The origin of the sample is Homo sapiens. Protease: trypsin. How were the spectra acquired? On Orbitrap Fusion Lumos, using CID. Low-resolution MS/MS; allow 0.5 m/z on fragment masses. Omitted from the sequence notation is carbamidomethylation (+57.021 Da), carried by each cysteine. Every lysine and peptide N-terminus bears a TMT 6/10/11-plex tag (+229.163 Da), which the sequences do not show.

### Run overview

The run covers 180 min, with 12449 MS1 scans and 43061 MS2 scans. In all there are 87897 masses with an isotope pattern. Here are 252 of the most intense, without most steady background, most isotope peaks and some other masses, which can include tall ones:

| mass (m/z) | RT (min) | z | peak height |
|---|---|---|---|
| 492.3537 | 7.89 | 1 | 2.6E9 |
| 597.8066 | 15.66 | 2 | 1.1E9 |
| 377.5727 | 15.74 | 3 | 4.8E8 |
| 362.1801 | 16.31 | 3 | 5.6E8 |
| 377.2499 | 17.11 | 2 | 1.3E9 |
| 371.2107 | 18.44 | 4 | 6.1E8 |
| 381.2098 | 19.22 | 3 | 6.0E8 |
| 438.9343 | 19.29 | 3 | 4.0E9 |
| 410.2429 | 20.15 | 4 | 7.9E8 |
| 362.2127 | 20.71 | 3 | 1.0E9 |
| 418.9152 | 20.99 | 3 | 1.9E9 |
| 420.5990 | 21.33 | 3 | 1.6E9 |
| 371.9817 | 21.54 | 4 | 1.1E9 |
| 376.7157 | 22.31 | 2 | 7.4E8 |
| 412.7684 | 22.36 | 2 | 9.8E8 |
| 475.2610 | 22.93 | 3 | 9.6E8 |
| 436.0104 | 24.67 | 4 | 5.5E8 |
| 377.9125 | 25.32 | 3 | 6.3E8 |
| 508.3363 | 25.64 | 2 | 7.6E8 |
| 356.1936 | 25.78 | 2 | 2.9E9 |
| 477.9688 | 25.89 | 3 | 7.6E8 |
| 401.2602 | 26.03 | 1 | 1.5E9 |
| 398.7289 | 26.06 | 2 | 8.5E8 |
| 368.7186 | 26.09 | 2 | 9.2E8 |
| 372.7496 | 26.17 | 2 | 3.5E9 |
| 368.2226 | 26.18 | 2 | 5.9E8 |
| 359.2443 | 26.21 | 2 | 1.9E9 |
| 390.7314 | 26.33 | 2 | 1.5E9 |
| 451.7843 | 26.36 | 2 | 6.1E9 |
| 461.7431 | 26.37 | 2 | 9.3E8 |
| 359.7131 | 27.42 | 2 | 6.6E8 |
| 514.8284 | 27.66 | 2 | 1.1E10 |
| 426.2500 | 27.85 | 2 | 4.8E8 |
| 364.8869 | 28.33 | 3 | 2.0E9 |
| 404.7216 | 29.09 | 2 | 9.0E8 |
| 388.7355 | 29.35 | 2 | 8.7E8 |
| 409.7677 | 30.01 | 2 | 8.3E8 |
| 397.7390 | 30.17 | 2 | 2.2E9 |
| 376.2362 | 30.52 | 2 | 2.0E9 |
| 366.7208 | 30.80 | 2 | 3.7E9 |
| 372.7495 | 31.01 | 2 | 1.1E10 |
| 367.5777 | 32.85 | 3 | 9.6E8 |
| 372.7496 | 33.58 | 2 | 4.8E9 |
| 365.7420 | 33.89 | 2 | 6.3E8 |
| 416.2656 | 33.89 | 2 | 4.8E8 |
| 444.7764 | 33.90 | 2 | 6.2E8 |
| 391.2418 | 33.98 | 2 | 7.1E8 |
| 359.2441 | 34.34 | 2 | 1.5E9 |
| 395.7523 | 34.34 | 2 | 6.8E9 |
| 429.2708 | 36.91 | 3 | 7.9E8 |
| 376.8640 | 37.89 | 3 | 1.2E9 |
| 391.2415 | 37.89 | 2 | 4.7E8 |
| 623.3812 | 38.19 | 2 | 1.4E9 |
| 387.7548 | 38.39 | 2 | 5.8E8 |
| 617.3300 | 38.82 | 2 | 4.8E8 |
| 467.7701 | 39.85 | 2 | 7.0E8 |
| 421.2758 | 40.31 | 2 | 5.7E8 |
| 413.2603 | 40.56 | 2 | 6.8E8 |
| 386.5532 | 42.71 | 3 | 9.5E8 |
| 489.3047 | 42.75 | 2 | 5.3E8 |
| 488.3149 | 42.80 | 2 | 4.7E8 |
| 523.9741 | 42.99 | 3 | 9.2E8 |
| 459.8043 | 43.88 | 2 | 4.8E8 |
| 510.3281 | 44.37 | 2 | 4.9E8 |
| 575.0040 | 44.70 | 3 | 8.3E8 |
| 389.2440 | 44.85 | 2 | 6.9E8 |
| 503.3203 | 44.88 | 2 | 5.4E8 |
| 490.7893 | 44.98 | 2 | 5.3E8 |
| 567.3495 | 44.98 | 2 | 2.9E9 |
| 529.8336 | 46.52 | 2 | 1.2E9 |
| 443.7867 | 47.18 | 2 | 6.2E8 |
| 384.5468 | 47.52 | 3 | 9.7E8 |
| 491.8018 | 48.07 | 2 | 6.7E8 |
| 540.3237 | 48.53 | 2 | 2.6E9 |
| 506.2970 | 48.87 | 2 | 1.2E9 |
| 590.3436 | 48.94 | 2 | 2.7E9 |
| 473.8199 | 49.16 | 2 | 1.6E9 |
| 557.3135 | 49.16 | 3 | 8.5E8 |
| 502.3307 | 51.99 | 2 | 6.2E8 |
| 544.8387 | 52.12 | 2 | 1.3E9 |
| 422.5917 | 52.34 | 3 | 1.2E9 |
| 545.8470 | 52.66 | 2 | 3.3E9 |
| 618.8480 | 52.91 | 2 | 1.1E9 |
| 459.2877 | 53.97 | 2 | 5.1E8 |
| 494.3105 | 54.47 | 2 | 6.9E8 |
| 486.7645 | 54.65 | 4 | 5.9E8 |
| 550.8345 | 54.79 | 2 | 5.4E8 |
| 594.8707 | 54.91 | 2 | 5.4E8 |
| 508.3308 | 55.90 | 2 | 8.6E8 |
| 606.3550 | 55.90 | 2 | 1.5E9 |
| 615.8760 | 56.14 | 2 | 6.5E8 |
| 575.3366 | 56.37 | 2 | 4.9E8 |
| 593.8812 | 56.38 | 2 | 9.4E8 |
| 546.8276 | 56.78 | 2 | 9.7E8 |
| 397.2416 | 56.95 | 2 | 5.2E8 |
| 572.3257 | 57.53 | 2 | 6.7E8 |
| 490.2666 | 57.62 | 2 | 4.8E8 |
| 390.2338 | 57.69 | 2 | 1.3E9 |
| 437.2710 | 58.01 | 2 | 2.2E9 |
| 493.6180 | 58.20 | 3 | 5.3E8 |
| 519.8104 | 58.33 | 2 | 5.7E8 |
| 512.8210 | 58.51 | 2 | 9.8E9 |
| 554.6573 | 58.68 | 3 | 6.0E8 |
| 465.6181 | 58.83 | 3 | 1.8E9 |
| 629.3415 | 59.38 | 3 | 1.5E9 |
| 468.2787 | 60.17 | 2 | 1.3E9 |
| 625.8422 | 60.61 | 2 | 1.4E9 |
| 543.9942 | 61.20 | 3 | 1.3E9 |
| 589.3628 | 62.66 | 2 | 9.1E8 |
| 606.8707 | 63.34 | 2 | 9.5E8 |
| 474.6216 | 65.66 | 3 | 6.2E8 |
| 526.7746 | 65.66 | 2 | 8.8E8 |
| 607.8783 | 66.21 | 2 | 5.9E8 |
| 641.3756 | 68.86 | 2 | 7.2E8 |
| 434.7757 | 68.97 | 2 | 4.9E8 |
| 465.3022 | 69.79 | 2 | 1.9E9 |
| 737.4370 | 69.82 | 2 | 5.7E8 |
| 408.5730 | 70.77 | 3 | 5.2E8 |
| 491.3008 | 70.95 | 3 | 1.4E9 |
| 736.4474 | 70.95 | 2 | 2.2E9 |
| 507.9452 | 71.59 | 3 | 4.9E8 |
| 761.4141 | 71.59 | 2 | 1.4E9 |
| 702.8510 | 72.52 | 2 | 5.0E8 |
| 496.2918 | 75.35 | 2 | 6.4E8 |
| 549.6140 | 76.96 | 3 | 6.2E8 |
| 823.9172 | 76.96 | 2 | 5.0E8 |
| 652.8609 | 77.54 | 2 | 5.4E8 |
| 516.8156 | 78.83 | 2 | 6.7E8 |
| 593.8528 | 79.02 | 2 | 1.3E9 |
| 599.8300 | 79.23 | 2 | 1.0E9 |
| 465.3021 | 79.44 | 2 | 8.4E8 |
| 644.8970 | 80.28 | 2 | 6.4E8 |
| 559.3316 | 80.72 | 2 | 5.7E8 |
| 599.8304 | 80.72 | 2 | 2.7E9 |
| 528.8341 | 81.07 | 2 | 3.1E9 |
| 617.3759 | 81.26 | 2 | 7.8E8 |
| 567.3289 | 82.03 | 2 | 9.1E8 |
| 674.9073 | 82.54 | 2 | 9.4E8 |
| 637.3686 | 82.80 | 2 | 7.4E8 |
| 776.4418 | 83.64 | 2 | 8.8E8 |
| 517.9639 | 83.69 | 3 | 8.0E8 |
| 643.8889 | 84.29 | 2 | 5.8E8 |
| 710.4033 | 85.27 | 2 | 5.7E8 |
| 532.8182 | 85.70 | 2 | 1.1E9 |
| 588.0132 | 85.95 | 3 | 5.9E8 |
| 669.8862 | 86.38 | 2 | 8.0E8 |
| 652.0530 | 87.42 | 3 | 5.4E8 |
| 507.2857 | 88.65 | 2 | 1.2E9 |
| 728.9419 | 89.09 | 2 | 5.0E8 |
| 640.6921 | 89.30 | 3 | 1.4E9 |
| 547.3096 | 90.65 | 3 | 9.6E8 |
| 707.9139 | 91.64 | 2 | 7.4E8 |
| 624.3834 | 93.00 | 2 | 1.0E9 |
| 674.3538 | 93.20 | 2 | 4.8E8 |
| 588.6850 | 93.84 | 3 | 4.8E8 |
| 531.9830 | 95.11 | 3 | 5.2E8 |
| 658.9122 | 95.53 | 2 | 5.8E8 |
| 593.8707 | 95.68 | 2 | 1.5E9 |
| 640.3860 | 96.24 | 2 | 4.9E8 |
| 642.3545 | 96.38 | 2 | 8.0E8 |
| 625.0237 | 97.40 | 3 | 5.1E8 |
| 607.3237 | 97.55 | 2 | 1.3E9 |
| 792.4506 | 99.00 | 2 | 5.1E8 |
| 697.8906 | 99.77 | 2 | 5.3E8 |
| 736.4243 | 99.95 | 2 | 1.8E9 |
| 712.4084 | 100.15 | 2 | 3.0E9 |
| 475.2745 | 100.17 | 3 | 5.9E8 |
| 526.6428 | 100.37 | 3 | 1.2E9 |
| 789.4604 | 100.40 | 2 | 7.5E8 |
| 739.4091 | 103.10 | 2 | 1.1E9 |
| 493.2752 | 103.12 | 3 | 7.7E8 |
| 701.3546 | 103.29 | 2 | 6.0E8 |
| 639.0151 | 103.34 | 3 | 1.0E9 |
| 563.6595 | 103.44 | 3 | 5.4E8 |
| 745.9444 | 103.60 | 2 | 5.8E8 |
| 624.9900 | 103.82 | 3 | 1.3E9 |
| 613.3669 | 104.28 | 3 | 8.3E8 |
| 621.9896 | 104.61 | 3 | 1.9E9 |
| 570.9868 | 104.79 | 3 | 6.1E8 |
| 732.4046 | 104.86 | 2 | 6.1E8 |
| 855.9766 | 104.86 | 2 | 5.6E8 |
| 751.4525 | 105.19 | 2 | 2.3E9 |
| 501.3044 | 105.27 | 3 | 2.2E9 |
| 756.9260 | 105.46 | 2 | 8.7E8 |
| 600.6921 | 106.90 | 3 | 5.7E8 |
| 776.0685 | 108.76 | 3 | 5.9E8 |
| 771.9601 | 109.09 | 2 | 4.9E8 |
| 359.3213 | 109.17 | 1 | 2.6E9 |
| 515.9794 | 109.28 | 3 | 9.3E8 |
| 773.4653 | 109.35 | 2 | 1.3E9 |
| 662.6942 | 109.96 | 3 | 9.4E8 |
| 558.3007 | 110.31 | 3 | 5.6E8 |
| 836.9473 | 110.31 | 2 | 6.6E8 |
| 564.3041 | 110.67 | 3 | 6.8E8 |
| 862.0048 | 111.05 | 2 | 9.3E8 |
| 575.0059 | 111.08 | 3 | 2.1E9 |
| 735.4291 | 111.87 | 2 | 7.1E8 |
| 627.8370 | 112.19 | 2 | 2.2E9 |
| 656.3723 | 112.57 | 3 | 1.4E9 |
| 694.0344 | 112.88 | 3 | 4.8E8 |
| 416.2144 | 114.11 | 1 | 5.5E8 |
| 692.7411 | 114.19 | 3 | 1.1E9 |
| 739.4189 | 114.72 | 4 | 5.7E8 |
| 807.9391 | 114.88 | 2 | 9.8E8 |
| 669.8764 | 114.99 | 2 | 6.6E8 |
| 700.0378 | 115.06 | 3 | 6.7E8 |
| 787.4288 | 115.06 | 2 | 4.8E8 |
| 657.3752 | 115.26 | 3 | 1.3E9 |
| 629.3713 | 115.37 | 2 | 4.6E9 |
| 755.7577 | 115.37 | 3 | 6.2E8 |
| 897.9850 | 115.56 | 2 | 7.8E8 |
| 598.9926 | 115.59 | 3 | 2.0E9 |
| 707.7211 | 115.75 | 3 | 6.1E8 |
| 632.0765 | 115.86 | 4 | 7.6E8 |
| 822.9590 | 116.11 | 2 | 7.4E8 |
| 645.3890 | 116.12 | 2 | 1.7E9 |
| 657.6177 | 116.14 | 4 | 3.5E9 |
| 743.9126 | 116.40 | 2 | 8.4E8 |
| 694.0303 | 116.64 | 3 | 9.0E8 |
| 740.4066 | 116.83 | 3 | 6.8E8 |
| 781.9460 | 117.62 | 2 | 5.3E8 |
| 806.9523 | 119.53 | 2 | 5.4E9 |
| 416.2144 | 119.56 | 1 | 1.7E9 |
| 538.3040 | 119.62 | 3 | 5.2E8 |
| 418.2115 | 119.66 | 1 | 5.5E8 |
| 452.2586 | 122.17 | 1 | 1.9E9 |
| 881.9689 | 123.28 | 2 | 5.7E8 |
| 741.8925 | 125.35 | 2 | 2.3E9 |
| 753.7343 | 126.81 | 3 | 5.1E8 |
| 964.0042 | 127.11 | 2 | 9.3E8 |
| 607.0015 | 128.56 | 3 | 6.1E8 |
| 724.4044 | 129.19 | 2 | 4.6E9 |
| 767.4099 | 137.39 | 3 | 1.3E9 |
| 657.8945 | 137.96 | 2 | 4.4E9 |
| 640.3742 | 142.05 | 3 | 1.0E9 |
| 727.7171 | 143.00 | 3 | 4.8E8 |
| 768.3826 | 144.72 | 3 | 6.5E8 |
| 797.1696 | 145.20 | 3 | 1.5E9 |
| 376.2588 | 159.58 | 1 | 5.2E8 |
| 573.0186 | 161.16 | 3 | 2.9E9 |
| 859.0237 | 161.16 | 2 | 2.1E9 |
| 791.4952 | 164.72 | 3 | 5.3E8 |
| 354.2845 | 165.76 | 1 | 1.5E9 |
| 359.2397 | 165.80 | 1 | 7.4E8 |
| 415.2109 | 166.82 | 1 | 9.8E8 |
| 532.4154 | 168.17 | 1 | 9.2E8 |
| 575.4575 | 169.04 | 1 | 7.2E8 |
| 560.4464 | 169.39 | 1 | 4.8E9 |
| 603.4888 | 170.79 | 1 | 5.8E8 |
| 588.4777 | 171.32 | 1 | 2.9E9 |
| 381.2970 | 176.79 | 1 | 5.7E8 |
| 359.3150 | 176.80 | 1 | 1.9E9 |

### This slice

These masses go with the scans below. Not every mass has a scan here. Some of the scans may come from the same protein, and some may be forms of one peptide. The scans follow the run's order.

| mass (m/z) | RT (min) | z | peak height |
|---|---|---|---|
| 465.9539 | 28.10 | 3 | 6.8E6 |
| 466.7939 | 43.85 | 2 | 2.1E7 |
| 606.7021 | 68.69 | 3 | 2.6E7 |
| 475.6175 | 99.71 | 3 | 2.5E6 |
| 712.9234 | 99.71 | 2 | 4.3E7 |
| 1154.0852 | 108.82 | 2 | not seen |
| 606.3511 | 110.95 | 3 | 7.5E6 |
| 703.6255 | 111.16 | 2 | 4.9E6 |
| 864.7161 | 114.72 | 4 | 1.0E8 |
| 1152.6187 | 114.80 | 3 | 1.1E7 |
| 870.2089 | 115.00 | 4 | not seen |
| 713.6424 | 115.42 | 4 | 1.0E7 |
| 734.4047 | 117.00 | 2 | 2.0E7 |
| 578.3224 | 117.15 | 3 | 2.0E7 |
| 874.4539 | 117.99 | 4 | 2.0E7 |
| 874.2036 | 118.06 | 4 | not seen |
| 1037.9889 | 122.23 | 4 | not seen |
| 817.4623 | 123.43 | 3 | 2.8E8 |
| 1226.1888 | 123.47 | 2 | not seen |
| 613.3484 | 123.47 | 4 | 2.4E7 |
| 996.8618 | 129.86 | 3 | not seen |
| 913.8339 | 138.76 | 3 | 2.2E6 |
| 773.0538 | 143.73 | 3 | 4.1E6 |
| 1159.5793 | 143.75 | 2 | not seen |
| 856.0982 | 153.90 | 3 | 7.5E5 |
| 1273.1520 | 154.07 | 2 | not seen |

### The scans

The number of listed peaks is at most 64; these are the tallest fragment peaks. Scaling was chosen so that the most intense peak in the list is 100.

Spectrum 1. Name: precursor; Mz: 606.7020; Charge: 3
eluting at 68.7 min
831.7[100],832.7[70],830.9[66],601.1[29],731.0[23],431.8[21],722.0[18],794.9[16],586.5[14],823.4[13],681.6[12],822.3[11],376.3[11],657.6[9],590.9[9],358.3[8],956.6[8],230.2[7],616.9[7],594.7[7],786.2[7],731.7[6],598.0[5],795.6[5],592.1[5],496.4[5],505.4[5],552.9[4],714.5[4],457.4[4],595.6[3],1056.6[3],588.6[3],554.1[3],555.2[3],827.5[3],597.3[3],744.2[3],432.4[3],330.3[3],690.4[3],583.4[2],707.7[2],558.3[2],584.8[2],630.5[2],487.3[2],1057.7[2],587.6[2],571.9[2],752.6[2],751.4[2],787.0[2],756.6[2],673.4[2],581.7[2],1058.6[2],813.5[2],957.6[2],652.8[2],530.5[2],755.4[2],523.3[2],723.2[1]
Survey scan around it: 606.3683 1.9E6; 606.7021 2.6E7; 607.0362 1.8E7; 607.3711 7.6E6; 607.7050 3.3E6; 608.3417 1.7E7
Suggested sequence: QVEQLEKEK
Confidence: near certain, 99%
Peaks accounted for: 376.3 [y1]; 505.4 [y2]; 431.8 [y3^2]; 496.4 [y4^2]; 552.9 [y5^2]; 616.9 [y6^2]; 681.6 [y7^2]; 731.0 [y8^2]; 457.4 [b2]; 586.5 [b3]; 714.5 [b4]; 827.5 [b5]; 956.6 [b6]; 657.6 [b7^2]; 330.3 [a1]; 722.0 [b8^2 or y8-H2O^2]; 601.1 [precursor-H2O^3]; 587.6 [b3 iso1]; 957.6 [b6 iso1]

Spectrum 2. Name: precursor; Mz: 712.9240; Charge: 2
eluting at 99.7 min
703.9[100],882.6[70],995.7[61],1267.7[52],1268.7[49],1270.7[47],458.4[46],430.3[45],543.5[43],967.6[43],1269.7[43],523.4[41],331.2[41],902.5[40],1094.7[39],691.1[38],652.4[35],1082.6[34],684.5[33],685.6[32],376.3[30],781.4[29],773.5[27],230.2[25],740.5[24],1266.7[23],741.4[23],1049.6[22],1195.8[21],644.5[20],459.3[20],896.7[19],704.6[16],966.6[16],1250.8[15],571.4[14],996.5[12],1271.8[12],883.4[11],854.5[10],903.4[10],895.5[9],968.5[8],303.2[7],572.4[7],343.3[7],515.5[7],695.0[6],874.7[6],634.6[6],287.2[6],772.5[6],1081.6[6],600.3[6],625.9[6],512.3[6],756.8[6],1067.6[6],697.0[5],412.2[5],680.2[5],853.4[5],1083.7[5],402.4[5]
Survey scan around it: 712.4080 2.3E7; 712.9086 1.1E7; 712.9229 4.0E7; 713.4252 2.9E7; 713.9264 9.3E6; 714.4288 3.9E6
Suggested sequence: TVITEEFK
Confidence: near certain, 99%
Peaks accounted for: 376.3 [y1]; 523.4 [y2]; 652.4 [y3]; 781.4 [y4]; 882.6 [y5]; 995.7 [y6]; 1094.7 [y7]; 331.2 [b1]; 430.3 [b2]; 543.5 [b3]; 644.5 [b4]; 773.5 [b5]; 902.5 [b6]; 1049.6 [b7]; 412.2 [b2-H2O]; 303.2 [a1]; 402.4 [a2]; 515.5 [a3]; 703.9 [precursor-H2O^2]; 883.4 [y5 iso1]; 903.4 [b6 iso1]; 996.5 [y6 iso1]

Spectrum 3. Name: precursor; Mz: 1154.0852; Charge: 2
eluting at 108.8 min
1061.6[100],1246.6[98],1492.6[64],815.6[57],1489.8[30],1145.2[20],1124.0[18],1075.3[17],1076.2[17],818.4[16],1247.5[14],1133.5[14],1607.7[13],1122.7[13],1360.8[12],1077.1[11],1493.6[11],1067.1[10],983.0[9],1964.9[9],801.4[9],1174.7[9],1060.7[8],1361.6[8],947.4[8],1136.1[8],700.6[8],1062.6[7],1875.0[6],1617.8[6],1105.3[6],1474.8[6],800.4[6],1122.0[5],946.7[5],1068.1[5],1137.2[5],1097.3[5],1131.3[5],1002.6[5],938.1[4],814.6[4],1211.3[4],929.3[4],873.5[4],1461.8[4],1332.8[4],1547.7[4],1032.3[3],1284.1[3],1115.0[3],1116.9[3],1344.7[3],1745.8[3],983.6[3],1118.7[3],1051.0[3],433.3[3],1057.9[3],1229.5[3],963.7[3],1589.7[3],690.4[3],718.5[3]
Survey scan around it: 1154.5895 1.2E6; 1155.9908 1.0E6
Suggested sequence: IKDMDLWEQQEEER
Confidence: near certain, 99%
Peaks accounted for: 433.3 [y3]; 690.4 [y5]; 818.4 [y6]; 947.4 [y7]; 1133.5 [y8]; 1246.6 [y9]; 1361.6 [y10]; 1492.6 [y11]; 1607.7 [y12]; 1964.9 [y13]; 983.0 [y13^2]; 700.6 [b2]; 815.6 [b3]; 946.7 [b4]; 1061.6 [b5]; 1174.7 [b6]; 1360.8 [b7]; 1489.8 [b8]; 1617.8 [b9]; 1745.8 [b10]; 873.5 [b10^2]; 1875.0 [b11]; 938.1 [b11^2]; 1002.6 [b12^2]; 1067.1 [b13^2]; 800.4 [y6-H2O]; 801.4 [y6-NH3]; 1344.7 [y10-NH3]; 1474.8 [y11-H2O]; 1589.7 [y12-H2O]; 1332.8 [a7]; 1461.8 [a8]; 1145.2 [precursor-H2O^2]; 1062.6 [b5 iso1]; 1247.5 [y9 iso1]; 1493.6 [y11 iso1]

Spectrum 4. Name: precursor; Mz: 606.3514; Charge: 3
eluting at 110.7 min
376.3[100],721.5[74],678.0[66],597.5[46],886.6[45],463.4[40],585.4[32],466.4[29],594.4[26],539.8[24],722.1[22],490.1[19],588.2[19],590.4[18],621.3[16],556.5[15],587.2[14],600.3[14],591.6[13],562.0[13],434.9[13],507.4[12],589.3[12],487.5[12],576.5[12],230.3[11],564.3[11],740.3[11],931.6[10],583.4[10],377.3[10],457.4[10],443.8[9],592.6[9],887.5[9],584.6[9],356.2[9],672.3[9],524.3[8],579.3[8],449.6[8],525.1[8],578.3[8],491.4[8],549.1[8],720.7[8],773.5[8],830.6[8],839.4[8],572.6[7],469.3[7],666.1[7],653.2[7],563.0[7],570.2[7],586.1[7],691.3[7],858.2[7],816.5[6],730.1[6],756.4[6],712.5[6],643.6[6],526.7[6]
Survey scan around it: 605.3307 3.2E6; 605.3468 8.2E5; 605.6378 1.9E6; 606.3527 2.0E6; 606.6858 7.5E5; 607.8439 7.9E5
Suggested sequence: NNTLTLPEELSK
Confidence: near certain, 99%
Peaks accounted for: 376.3 [y1]; 463.4 [y2]; 576.5 [y3]; 931.6 [y6]; 466.4 [y6^2]; 672.3 [b4]; 773.5 [b5]; 886.6 [b6]; 443.8 [b6^2]; 678.0 [b10^2]; 721.5 [b11^2]; 816.5 [y5-H2O]; 756.4 [b5-NH3]; 434.9 [b6-H2O^2]; 712.5 [b11-H2O^2]; 377.3 [y1 iso1]; 887.5 [b6 iso1]

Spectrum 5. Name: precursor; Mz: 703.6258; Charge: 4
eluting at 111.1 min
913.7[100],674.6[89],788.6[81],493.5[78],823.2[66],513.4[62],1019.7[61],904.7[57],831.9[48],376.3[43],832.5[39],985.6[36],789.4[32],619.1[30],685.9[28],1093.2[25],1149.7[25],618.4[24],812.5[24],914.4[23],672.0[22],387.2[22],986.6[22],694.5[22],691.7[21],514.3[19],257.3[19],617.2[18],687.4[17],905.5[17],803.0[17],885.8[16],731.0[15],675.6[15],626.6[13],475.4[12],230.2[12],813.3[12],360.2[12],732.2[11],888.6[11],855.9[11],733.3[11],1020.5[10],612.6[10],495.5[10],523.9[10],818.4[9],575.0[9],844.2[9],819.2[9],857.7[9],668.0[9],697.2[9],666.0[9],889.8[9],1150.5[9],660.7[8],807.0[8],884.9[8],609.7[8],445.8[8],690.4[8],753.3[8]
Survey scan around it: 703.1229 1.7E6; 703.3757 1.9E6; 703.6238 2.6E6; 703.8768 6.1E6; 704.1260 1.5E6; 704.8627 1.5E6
Suggested sequence: KESSVGGEDLDSYPDFLHK via the M+1 peak
Confidence: near certain, 99%
Peaks accounted for: 376.3 [y1]; 513.4 [y2]; 257.3 [y2^2]; 626.6 [y3]; 888.6 [y5]; 985.6 [y6]; 493.5 [y6^2]; 575.0 [y7^2]; 618.4 [y8^2]; 445.8 [b4^2]; 523.9 [b6^2]; 674.6 [b9^2]; 731.0 [b10^2]; 788.6 [b11^2]; 831.9 [b12^2]; 913.7 [b13^2]; 1019.7 [b15^2]; 1093.2 [b16^2]; 1149.7 [b17^2]; 823.2 [b12-H2O^2]; 904.7 [b13-H2O^2]; 514.3 [y2 iso1]; 986.6 [y6 iso1]

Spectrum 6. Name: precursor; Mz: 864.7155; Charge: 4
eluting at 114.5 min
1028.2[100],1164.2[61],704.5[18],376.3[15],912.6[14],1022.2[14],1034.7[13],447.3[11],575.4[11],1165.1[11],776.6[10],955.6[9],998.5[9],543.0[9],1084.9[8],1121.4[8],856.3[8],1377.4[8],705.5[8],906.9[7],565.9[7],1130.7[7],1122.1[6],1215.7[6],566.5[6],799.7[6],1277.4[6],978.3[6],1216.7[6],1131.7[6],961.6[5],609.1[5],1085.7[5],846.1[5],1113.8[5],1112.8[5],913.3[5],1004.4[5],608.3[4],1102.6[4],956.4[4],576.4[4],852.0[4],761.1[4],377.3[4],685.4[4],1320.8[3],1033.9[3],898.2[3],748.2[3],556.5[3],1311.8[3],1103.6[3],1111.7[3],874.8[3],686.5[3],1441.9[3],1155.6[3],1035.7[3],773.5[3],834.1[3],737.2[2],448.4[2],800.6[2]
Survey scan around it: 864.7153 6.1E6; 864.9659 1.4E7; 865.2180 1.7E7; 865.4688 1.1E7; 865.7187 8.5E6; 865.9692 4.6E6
Suggested sequence: IQIASESSGIPERPCVLTGTPESIEQAK
Confidence: very likely, 90%
Peaks accounted for: 376.3 [y1]; 447.3 [y2]; 575.4 [y3]; 704.5 [y4]; 1130.7 [y8]; 565.9 [y8^2]; 1121.4 [y18^2]; 1102.6 [b9]; 1215.7 [b10]; 1441.9 [b12]; 1084.9 [b18^2]; 556.5 [a3]; 377.3 [y1 iso1]; 448.4 [y2 iso1]; 576.4 [y3 iso1]; 705.5 [y4 iso1]; 1103.6 [b9 iso1]; 1131.7 [y8 iso1]; 1216.7 [b10 iso1]

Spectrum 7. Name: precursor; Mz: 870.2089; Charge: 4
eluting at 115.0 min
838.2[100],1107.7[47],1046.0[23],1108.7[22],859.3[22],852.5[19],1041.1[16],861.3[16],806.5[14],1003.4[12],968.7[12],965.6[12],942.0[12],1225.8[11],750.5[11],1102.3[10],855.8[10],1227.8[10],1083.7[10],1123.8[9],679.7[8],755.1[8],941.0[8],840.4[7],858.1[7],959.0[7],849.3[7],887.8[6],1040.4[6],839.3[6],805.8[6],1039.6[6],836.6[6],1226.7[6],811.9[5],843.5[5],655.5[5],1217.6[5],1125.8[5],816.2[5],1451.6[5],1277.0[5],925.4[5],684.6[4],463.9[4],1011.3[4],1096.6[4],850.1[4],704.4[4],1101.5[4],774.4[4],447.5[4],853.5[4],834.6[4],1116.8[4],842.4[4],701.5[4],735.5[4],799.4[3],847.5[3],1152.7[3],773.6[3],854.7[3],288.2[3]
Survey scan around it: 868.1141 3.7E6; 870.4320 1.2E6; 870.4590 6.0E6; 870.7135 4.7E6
Suggested sequence: no confident match

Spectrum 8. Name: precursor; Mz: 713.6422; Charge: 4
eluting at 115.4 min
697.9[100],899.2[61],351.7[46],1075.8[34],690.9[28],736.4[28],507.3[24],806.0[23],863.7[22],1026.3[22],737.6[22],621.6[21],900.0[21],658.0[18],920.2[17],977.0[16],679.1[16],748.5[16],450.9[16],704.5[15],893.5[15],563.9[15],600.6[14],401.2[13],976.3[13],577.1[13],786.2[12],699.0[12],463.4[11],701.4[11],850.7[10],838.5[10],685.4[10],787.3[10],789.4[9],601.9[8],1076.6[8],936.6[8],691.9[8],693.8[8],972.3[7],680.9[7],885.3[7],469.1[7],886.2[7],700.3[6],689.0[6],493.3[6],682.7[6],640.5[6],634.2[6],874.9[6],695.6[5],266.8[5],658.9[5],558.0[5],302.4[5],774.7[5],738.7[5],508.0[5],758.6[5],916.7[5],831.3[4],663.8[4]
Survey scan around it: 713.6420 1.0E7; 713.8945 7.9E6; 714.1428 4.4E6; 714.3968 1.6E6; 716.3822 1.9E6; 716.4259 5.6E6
Suggested sequence: KDVVLIDDDVECTMVEKR
Confidence: near certain, 99%
Peaks accounted for: 266.8 [y2^2]; 577.1 [y7^2]; 690.9 [y9^2]; 748.5 [y10^2]; 806.0 [y11^2]; 863.7 [y12^2]; 920.2 [y13^2]; 977.0 [y14^2]; 1026.3 [y15^2]; 1075.8 [y16^2]; 351.7 [b2^2]; 450.9 [b4^2]; 507.3 [b5^2]; 563.9 [b6^2]; 621.6 [b7^2]; 679.1 [b8^2]; 736.4 [b9^2]; 786.2 [b10^2]; 850.7 [b11^2]; 685.4 [b2-NH3]

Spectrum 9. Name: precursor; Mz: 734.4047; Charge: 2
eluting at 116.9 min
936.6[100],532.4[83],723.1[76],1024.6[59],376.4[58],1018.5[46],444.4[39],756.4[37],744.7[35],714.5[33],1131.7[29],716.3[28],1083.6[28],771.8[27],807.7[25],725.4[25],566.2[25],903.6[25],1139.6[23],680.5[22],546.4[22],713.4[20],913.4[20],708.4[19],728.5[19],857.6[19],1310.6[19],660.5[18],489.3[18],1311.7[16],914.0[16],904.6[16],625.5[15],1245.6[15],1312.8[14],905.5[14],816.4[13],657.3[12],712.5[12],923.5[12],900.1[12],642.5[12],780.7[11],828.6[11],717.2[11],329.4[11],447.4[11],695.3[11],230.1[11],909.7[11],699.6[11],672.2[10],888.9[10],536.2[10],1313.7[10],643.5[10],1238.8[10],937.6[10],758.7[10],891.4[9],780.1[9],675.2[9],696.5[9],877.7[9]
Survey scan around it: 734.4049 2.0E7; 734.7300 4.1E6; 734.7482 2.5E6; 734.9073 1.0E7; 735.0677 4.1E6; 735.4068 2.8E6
Suggested sequence: VDTYVEFPLR
Confidence: near certain, 99%
Peaks accounted for: 532.4 [y4]; 923.5 [y7]; 1024.6 [y8]; 1139.6 [y9]; 329.4 [b1]; 444.4 [b2]; 708.4 [b4]; 936.6 [b6]; 1083.6 [b7]; 680.5 [a4]; 725.4 [precursor-H2O^2]; 937.6 [b6 iso1]

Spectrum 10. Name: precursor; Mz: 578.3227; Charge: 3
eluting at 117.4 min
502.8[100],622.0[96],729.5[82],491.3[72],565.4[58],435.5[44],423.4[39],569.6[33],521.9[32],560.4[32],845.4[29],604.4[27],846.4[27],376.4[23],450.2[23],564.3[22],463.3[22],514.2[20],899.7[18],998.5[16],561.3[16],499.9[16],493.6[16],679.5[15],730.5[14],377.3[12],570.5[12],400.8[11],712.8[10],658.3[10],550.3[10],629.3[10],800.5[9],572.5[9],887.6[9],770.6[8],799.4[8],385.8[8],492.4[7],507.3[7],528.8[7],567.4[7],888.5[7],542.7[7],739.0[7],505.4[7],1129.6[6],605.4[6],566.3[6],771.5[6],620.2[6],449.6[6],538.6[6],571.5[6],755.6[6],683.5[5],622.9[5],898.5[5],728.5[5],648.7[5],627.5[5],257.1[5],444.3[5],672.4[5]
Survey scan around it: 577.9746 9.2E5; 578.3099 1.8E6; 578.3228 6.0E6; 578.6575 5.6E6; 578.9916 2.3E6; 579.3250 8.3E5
Suggested sequence: SLDIAPGDMLDK
Confidence: near certain, 99%
Peaks accounted for: 376.4 [y1]; 491.3 [y2]; 604.4 [y3]; 502.8 [y7^2]; 658.3 [b4]; 729.5 [b5]; 998.5 [b8]; 499.9 [b8^2]; 1129.6 [b9]; 565.4 [b9^2]; 622.0 [b10^2]; 679.5 [b11^2]; 572.5 [precursor-H2O^3]; 492.4 [y2 iso1]; 605.4 [y3 iso1]; 730.5 [b5 iso1]

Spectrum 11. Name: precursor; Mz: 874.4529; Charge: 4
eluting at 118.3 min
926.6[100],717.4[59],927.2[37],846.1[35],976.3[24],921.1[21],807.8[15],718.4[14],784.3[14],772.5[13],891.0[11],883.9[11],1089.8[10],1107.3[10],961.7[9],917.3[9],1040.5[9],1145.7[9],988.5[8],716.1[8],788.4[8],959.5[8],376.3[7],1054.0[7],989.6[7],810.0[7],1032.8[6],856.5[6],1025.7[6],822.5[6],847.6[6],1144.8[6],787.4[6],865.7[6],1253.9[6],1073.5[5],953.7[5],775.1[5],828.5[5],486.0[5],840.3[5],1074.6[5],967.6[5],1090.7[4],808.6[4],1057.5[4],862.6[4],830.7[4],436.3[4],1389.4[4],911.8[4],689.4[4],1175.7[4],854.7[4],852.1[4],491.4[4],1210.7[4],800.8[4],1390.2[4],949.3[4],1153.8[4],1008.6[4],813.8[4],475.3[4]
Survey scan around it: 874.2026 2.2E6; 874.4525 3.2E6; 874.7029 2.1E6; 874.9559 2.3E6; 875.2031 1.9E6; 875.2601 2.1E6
Suggested sequence: DSEQVTVSLQNLGIHAGAYHANLEPEDK via the M+1 peak
Confidence: very likely, 85%
Competing matches: DSEQVTVSLQNLGIHAGAYHAN(+0.98)LEPEDK - long shot, 5%
Either deamidation, or the instrument picked a heavier isotope.
Fragments explained for the leading candidate: 376.3 [y1]; 491.4 [y2]; 717.4 [y4]; 959.5 [y6]; 1073.5 [y7]; 822.5 [y13^2]; 891.0 [y14^2]; 976.3 [y16^2]; 1032.8 [y17^2]; 1089.8 [y18^2]; 1153.8 [y19^2]; 1253.9 [y21^2]; 689.4 [b4]; 788.4 [b5]; 988.5 [b7]; 716.1 [b11^2]; 772.5 [b12^2]; 961.7 [b16^2]; 1025.7 [b18^2]; 1107.3 [b19^2]; 1175.7 [b20^2]; 784.3 [b20^3]; 846.1 [b22^3]; 1389.4 [b24^2]; 1040.5 [b27^3]; 828.5 [y5-H2O]; 1057.5 [b8-H2O]; 917.3 [b15-H2O^2 or b15-NH3^2]; 718.4 [y4 iso1]; 1074.6 [y7 iso1]

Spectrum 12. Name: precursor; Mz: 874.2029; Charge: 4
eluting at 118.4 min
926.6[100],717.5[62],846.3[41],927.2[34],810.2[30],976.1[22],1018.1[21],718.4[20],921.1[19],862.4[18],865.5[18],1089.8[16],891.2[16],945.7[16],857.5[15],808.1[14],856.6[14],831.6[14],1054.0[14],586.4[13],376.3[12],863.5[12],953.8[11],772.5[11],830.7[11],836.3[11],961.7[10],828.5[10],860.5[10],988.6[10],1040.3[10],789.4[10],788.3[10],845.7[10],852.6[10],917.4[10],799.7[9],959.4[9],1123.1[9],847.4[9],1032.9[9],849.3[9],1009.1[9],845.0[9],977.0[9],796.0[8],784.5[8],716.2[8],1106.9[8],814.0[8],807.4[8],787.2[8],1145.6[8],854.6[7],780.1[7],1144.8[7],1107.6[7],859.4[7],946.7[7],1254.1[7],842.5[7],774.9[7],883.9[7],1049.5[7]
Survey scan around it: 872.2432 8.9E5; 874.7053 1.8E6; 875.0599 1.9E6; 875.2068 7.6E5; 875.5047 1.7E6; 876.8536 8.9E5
Suggested sequence: DSEQVTVSLQNLGIHAGAYHANLEPEDK
Confidence: near certain, 99%
Peaks accounted for: 376.3 [y1]; 717.5 [y4]; 846.3 [y5]; 787.2 [y12^2]; 891.2 [y14^2]; 976.1 [y16^2]; 1032.9 [y17^2]; 1089.8 [y18^2]; 807.4 [y20^3]; 1254.1 [y21^2]; 836.3 [y21^3]; 788.3 [b5]; 988.6 [b7]; 857.5 [b14^2]; 961.7 [b16^2]; 808.1 [b21^3]; 828.5 [y5-H2O]; 718.4 [y4 iso1]; 847.4 [y5 iso1]

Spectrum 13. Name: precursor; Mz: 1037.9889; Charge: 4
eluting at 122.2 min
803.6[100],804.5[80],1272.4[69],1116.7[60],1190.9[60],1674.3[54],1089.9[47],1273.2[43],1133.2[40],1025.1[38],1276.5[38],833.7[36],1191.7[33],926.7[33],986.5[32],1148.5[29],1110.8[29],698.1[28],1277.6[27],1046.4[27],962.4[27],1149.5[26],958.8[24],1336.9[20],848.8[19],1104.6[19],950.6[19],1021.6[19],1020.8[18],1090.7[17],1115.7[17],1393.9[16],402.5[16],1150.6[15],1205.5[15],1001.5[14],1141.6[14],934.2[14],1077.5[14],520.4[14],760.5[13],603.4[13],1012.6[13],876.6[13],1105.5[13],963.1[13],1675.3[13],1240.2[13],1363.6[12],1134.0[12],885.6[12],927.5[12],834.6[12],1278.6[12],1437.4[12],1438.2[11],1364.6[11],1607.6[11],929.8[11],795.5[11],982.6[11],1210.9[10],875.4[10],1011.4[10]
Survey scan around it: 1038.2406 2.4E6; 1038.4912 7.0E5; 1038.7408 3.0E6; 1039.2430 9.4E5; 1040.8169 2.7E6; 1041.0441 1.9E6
Suggested sequence: QCLEDSDAGASNEYDSSPAAWNKEDFPWSGK
Confidence: near certain, 99%
Peaks accounted for: 520.4 [y3]; 803.6 [y5]; 402.5 [y5^2]; 950.6 [y6]; 833.7 [y10^2]; 926.7 [y11^2]; 1046.4 [y14^2]; 1089.9 [y15^2]; 1133.2 [y16^2]; 1190.9 [y17^2]; 1272.4 [y18^2]; 848.8 [y18^3]; 1336.9 [y19^2]; 1393.9 [y20^2]; 929.8 [y20^3]; 1437.4 [y21^2]; 958.8 [y21^3]; 1001.5 [y23^3]; 1025.1 [y24^3]; 760.5 [b4]; 875.4 [b5]; 962.4 [b6]; 1077.5 [b7]; 1148.5 [b8]; 1205.5 [b9]; 1276.5 [b10]; 1363.6 [b11]; 986.5 [b16^2]; 603.4 [a3 or b9^2]; 1277.6 [b10 iso1]; 1364.6 [b11 iso1]

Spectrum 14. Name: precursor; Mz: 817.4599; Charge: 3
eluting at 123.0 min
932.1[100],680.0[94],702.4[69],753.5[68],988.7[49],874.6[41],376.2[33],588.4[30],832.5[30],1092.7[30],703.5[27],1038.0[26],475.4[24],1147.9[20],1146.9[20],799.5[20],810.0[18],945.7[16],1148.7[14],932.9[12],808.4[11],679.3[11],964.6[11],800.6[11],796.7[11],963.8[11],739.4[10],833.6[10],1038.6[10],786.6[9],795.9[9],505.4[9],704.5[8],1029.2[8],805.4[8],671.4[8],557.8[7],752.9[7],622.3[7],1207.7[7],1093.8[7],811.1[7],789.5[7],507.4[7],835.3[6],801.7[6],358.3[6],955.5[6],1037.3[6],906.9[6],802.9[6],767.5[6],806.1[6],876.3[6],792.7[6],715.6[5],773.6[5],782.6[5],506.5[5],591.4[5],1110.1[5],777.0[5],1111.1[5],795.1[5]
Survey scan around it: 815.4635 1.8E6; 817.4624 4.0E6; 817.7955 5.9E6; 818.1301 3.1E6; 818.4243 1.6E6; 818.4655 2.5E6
Suggested sequence: QKPSNTEDFIEDIVK
Confidence: near certain, 99%
Peaks accounted for: 376.2 [y1]; 475.4 [y2]; 588.4 [y3]; 703.5 [y4]; 832.5 [y5]; 945.7 [y6]; 1092.7 [y7]; 1207.7 [y8]; 715.6 [b2]; 507.4 [b5^2]; 680.0 [b8^2]; 753.5 [b9^2]; 810.0 [b10^2]; 874.6 [b11^2]; 932.1 [b12^2]; 988.7 [b13^2]; 767.5 [y11-H2O^2]; 1029.2 [b14-H2O^2]; 1038.0 [b14^2 or y14-H2O^2]; 704.5 [y4 iso1]; 833.6 [y5 iso1]; 1093.8 [y7 iso1]

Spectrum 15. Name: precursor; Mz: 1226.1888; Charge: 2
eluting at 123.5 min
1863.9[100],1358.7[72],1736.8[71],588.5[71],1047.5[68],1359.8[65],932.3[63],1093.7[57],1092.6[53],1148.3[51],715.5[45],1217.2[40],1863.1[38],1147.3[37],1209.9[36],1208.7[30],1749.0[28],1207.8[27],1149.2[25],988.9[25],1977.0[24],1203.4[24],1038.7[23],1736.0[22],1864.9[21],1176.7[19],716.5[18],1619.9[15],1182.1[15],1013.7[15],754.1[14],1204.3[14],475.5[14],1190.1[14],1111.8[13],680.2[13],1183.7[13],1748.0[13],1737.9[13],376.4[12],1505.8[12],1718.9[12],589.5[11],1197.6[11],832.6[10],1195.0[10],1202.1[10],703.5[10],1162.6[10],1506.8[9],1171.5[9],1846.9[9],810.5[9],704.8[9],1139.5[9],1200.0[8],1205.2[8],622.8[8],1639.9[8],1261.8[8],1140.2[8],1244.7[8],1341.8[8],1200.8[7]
Against scan 14, this peptide measures about 1.01 Da heavier. Shared peaks include scan 14's b2, y1, y2, y3, y4, y5, y7 and y8.
Suggested sequence: QKPSN(+0.98)TEDFIEDIVK
Confidence: toss-up, 60%
Competing matches: QKPSNTEDFIEDIVK via the M+1 peak - long shot, 20%; Q(+0.98)KPSNTEDFIEDIVK - long shot, 5%
Either deamidation, or the instrument picked a heavier isotope.
Fragments explained for the leading candidate: 376.4 [y1]; 475.5 [y2]; 588.5 [y3]; 703.5 [y4]; 832.6 [y5]; 1092.6 [y7]; 1207.8 [y8]; 1639.9 [y12]; 1736.8 [y13]; 1047.5 [y14^2]; 715.5 [b2]; 1244.7 [b7]; 754.1 [b9^2]; 1619.9 [b10]; 810.5 [b10^2]; 1749.0 [b11]; 1863.9 [b12]; 1977.0 [b13]; 1718.9 [y13-H2O]; 1341.8 [b8-H2O]; 1846.9 [b12-NH3]; 1038.7 [b14^2 or y14-H2O^2]; 1217.2 [precursor-H2O^2]; 589.5 [y3 iso1]; 716.5 [b2 iso1]; 1737.9 [y13 iso1]; 1864.9 [b12 iso1]

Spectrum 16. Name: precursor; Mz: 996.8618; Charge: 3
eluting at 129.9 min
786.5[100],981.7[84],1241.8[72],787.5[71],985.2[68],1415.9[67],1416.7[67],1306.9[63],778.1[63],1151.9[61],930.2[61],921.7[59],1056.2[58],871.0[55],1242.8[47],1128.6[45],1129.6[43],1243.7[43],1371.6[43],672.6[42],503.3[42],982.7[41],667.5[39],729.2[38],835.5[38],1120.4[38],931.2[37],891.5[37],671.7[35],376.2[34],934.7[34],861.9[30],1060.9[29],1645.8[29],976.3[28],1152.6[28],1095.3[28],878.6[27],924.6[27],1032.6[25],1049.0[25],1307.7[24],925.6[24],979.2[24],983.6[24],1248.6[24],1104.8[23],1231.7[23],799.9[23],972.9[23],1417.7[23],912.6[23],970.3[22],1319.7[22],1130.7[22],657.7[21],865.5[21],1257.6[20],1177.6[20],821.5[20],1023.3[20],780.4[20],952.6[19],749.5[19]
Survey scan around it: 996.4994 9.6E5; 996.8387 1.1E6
Suggested sequence: CKPSLPAEAEGAAQELENQMK
Confidence: near certain, 99%
Peaks accounted for: 376.2 [y1]; 749.5 [y4]; 878.6 [y5]; 1248.6 [y8]; 1319.7 [y9]; 924.6 [y15^2]; 972.9 [y16^2]; 671.7 [b8^2]; 799.9 [b11^2]; 835.5 [b12^2]; 871.0 [b13^2]; 1056.2 [b16^2]; 1177.6 [b18^2]; 1241.8 [b19^2]; 1231.7 [y8-NH3]; 1120.4 [y7 or b17^2]

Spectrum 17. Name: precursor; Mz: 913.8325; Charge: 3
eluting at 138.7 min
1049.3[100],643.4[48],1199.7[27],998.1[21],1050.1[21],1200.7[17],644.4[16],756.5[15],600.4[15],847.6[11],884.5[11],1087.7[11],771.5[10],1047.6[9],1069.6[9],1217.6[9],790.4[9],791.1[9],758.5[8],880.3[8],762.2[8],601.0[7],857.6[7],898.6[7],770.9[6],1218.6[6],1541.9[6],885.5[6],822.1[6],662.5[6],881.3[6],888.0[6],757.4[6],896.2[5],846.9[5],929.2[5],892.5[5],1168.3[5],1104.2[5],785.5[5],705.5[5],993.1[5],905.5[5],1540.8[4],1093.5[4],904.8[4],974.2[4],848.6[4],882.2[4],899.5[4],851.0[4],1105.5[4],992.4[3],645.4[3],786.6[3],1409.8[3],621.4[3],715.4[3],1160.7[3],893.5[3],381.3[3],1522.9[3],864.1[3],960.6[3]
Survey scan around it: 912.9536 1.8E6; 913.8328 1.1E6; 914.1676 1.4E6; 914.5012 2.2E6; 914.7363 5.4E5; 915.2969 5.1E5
Suggested sequence: QETAVVENVPILGLYQIPAEGGGR
Confidence: very likely, 90%
Peaks accounted for: 643.4 [y7]; 756.5 [y8]; 884.5 [y9]; 1047.6 [y10]; 1160.7 [y11]; 1217.6 [y12]; 1540.8 [y15]; 758.5 [b5]; 857.6 [b6]; 1199.7 [b9]; 1409.8 [b11]; 790.4 [b13^2]; 846.9 [b14^2]; 1049.3 [b17^2]; 600.4 [y12-H2O^2 or b9^2]; 644.4 [y7 iso1]; 757.4 [y8 iso1]; 885.5 [y9 iso1]; 1200.7 [b9 iso1]; 1218.6 [y12 iso1]

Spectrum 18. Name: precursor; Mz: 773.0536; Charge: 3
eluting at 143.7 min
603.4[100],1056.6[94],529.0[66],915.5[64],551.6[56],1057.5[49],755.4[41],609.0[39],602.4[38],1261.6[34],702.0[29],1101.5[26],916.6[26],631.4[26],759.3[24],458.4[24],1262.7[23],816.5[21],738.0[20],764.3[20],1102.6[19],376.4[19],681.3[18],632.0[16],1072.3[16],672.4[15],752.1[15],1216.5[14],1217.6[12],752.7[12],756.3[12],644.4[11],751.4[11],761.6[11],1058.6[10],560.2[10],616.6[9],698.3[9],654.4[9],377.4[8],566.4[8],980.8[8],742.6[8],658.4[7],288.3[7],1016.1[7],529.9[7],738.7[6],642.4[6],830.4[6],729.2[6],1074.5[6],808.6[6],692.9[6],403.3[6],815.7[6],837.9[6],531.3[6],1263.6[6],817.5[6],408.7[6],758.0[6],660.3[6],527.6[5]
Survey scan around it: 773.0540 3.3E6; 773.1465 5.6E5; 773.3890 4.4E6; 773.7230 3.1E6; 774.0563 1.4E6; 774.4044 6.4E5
Suggested sequence: CLIAEVWCPEADLQDLR
Confidence: near certain, 99%
Peaks accounted for: 288.3 [y2]; 403.3 [y3]; 531.3 [y4]; 644.4 [y5]; 759.3 [y6]; 830.4 [y7]; 1056.6 [y9]; 529.0 [y9^2]; 1216.5 [y10]; 609.0 [y10^2]; 702.0 [y11^2]; 751.4 [y12^2]; 816.5 [b5]; 408.7 [b5^2]; 915.5 [b6]; 458.4 [b6^2]; 1101.5 [b7]; 1261.6 [b8]; 631.4 [b8^2]; 1072.3 [b16^2]; 692.9 [y11-H2O^2]; 817.5 [b5 iso1]; 916.6 [b6 iso1]; 1057.5 [y9 iso1]; 1102.6 [b7 iso1]; 1217.6 [y10 iso1]; 1262.7 [b8 iso1]

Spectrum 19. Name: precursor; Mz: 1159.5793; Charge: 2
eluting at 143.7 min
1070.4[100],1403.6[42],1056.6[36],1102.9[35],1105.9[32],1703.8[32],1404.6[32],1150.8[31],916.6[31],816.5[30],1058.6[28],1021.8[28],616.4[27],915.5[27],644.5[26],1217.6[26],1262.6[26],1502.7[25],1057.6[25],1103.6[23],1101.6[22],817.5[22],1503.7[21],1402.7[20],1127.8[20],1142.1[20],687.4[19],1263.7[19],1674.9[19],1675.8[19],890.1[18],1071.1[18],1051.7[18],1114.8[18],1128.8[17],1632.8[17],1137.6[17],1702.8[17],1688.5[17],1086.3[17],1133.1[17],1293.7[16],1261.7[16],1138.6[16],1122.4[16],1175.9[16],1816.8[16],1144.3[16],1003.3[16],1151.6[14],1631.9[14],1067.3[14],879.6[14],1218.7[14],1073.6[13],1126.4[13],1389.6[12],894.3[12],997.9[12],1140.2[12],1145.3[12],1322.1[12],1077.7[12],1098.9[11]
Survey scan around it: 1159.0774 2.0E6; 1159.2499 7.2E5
Suggested sequence: CLIAEVWCPEADLQDLR via the M+1 peak
Confidence: likely, 75%
Peaks accounted for: 644.5 [y5]; 1056.6 [y9]; 1402.7 [y11]; 616.4 [b3]; 687.4 [b4]; 816.5 [b5]; 915.5 [b6]; 1101.6 [b7]; 1261.7 [b8]; 1073.6 [a7]; 1057.6 [y9 iso1]

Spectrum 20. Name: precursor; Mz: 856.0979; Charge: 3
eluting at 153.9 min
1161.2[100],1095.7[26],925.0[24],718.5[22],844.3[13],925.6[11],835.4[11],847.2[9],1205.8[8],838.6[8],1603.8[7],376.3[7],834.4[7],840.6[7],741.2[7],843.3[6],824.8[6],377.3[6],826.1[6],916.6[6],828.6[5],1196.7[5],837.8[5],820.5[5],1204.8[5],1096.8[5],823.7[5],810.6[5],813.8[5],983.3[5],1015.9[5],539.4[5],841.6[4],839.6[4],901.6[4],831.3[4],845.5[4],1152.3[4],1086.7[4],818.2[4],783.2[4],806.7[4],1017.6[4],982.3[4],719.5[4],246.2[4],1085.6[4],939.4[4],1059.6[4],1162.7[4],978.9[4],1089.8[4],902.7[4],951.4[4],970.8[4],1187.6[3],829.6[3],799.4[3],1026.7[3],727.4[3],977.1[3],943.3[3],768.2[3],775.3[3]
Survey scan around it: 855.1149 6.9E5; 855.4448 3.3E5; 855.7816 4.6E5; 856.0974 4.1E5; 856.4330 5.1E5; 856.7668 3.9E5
Suggested sequence: FPEDGPELEEILTQLATADAR with a sodium ion in place of a proton (+21.982 Da); the site is not settled
Confidence: toss-up, 40%
Peaks accounted for: 246.2 [y2]; 1059.6 [y10]; 925.0 [y17^2]; 1095.7 [y20^2]; 718.5 [b4]; 775.3 [b5]; 925.6 [b14^2]; 1017.6 [b16^2]; 1161.2 [b19^2]; 1196.7 [b20^2]; 844.3 [a6]; 719.5 [b4 iso1]

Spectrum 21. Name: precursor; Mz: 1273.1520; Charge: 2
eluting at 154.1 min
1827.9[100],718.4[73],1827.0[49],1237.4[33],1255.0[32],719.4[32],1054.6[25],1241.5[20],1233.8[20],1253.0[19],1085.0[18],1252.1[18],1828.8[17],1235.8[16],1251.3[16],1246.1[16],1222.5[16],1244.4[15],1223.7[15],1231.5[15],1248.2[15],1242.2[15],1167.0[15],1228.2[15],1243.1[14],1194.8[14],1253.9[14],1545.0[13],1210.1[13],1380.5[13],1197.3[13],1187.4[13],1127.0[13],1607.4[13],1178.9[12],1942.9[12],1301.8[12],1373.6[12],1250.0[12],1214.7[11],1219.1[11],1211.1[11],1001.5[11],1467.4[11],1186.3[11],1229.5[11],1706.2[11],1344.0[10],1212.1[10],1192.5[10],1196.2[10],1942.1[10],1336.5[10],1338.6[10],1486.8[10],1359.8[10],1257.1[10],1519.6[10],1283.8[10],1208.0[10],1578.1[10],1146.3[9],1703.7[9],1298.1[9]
Suggested sequence: FPEDGPELEEILTQLATADAR via the M+1 peak
Confidence: long shot, 20%
Competing matches: FPEDGPELEEILTQ(+0.98)LATADAR - long shot, 5%
Either deamidation, or the instrument picked a heavier isotope.
Fragments explained for the leading candidate: 1301.8 [y12]; 1827.0 [y17]; 1942.1 [y18]; 718.4 [b4]; 1001.5 [b7]; 1827.9 [b14]; 719.4 [b4 iso1]; 1828.8 [b14 iso1]; 1942.9 [y18 iso1]

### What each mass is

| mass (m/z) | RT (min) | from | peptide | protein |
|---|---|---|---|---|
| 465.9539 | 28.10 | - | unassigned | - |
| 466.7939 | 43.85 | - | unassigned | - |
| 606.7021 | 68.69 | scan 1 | QVEQLEKEK | EIF3A |
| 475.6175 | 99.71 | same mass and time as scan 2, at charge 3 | TVITEEFK | FUBP3 |
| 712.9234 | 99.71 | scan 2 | TVITEEFK | FUBP3 |
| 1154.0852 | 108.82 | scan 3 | IKDMDLWEQQEEER | EIF3A |
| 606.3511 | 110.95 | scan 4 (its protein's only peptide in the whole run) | NNTLTLPEELSK | ZNF644 (rests on one peptide) |
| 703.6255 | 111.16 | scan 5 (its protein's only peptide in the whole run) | KESSVGGEDLDSYPDFLHK via the M+1 peak | ZNF644 (rests on one peptide) |
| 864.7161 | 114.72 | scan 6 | IQIASESSGIPERPCVLTGTPESIEQAK | FUBP3 |
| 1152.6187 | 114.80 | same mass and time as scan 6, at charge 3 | IQIASESSGIPERPCVLTGTPESIEQAK | FUBP3 |
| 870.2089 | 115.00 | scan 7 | unassigned | - |
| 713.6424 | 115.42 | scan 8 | KDVVLIDDDVECTMVEKR | PRKCD |
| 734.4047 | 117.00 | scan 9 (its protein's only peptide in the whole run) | VDTYVEFPLR | USP3 (rests on one peptide) |
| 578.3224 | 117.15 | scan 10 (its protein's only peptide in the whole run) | SLDIAPGDMLDK | OSGEPL1 (rests on one peptide) |
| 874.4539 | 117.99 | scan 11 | DSEQVTVSLQNLGIHAGAYHANLEPEDK via the M+1 peak | RECQL |
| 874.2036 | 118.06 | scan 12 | DSEQVTVSLQNLGIHAGAYHANLEPEDK | RECQL |
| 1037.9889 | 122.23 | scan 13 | QCLEDSDAGASNEYDSSPAAWNKEDFPWSGK | RECQL |
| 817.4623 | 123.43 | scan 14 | QKPSNTEDFIEDIVK | RECQL |
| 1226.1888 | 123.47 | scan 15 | QKPSN(+0.98)TEDFIEDIVK (uncertain) | RECQL |
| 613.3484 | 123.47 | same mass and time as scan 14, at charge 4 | QKPSNTEDFIEDIVK | RECQL |
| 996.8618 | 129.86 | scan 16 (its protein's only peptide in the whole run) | CKPSLPAEAEGAAQELENQMK | TMEM120A (rests on one peptide) |
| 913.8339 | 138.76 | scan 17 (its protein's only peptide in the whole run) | QETAVVENVPILGLYQIPAEGGGR | MBTPS1 (rests on one peptide) |
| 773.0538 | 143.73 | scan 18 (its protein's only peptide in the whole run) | CLIAEVWCPEADLQDLR | ATP6V0A2 (rests on one peptide) |
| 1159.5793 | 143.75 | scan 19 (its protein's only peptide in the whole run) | CLIAEVWCPEADLQDLR via the M+1 peak (uncertain) | ATP6V0A2, if the peptide is right (rests on one peptide) |
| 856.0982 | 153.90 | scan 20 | FPEDGPELEEILTQLATADAR with a sodium ion in place of a proton (+21.982 Da) (unlocalised) (only a guess) | DPP3, if the peptide is right |
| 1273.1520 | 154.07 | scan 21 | FPEDGPELEEILTQLATADAR via the M+1 peak (only a guess) | DPP3, if the peptide is right |

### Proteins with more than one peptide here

- Scans 1 and 3: 2 peptides of Eukaryotic translation initiation factor 3 subunit A (EIF3A, Q14152). These scans cover residues 673-681 and 719-732 of its 1382 residues.
- Scans 2 and 6: 2 peptides of Far upstream element-binding protein 3 (FUBP3, Q96I24). These scans cover residues 76-83 and 111-138 of its 572 residues.
- Scans 4 and 5: 2 peptides of Zinc finger protein 644 (ZNF644, Q9H582). These scans cover residues 69-80 and 817-835 of its 1327 residues.
- Scans 11, 12, 13, 14 and 15: 3 peptides of ATP-dependent DNA helicase Q1 (RECQL, P46063). These scans cover residues 48-78, 292-306 and 326-353 of its 649 residues.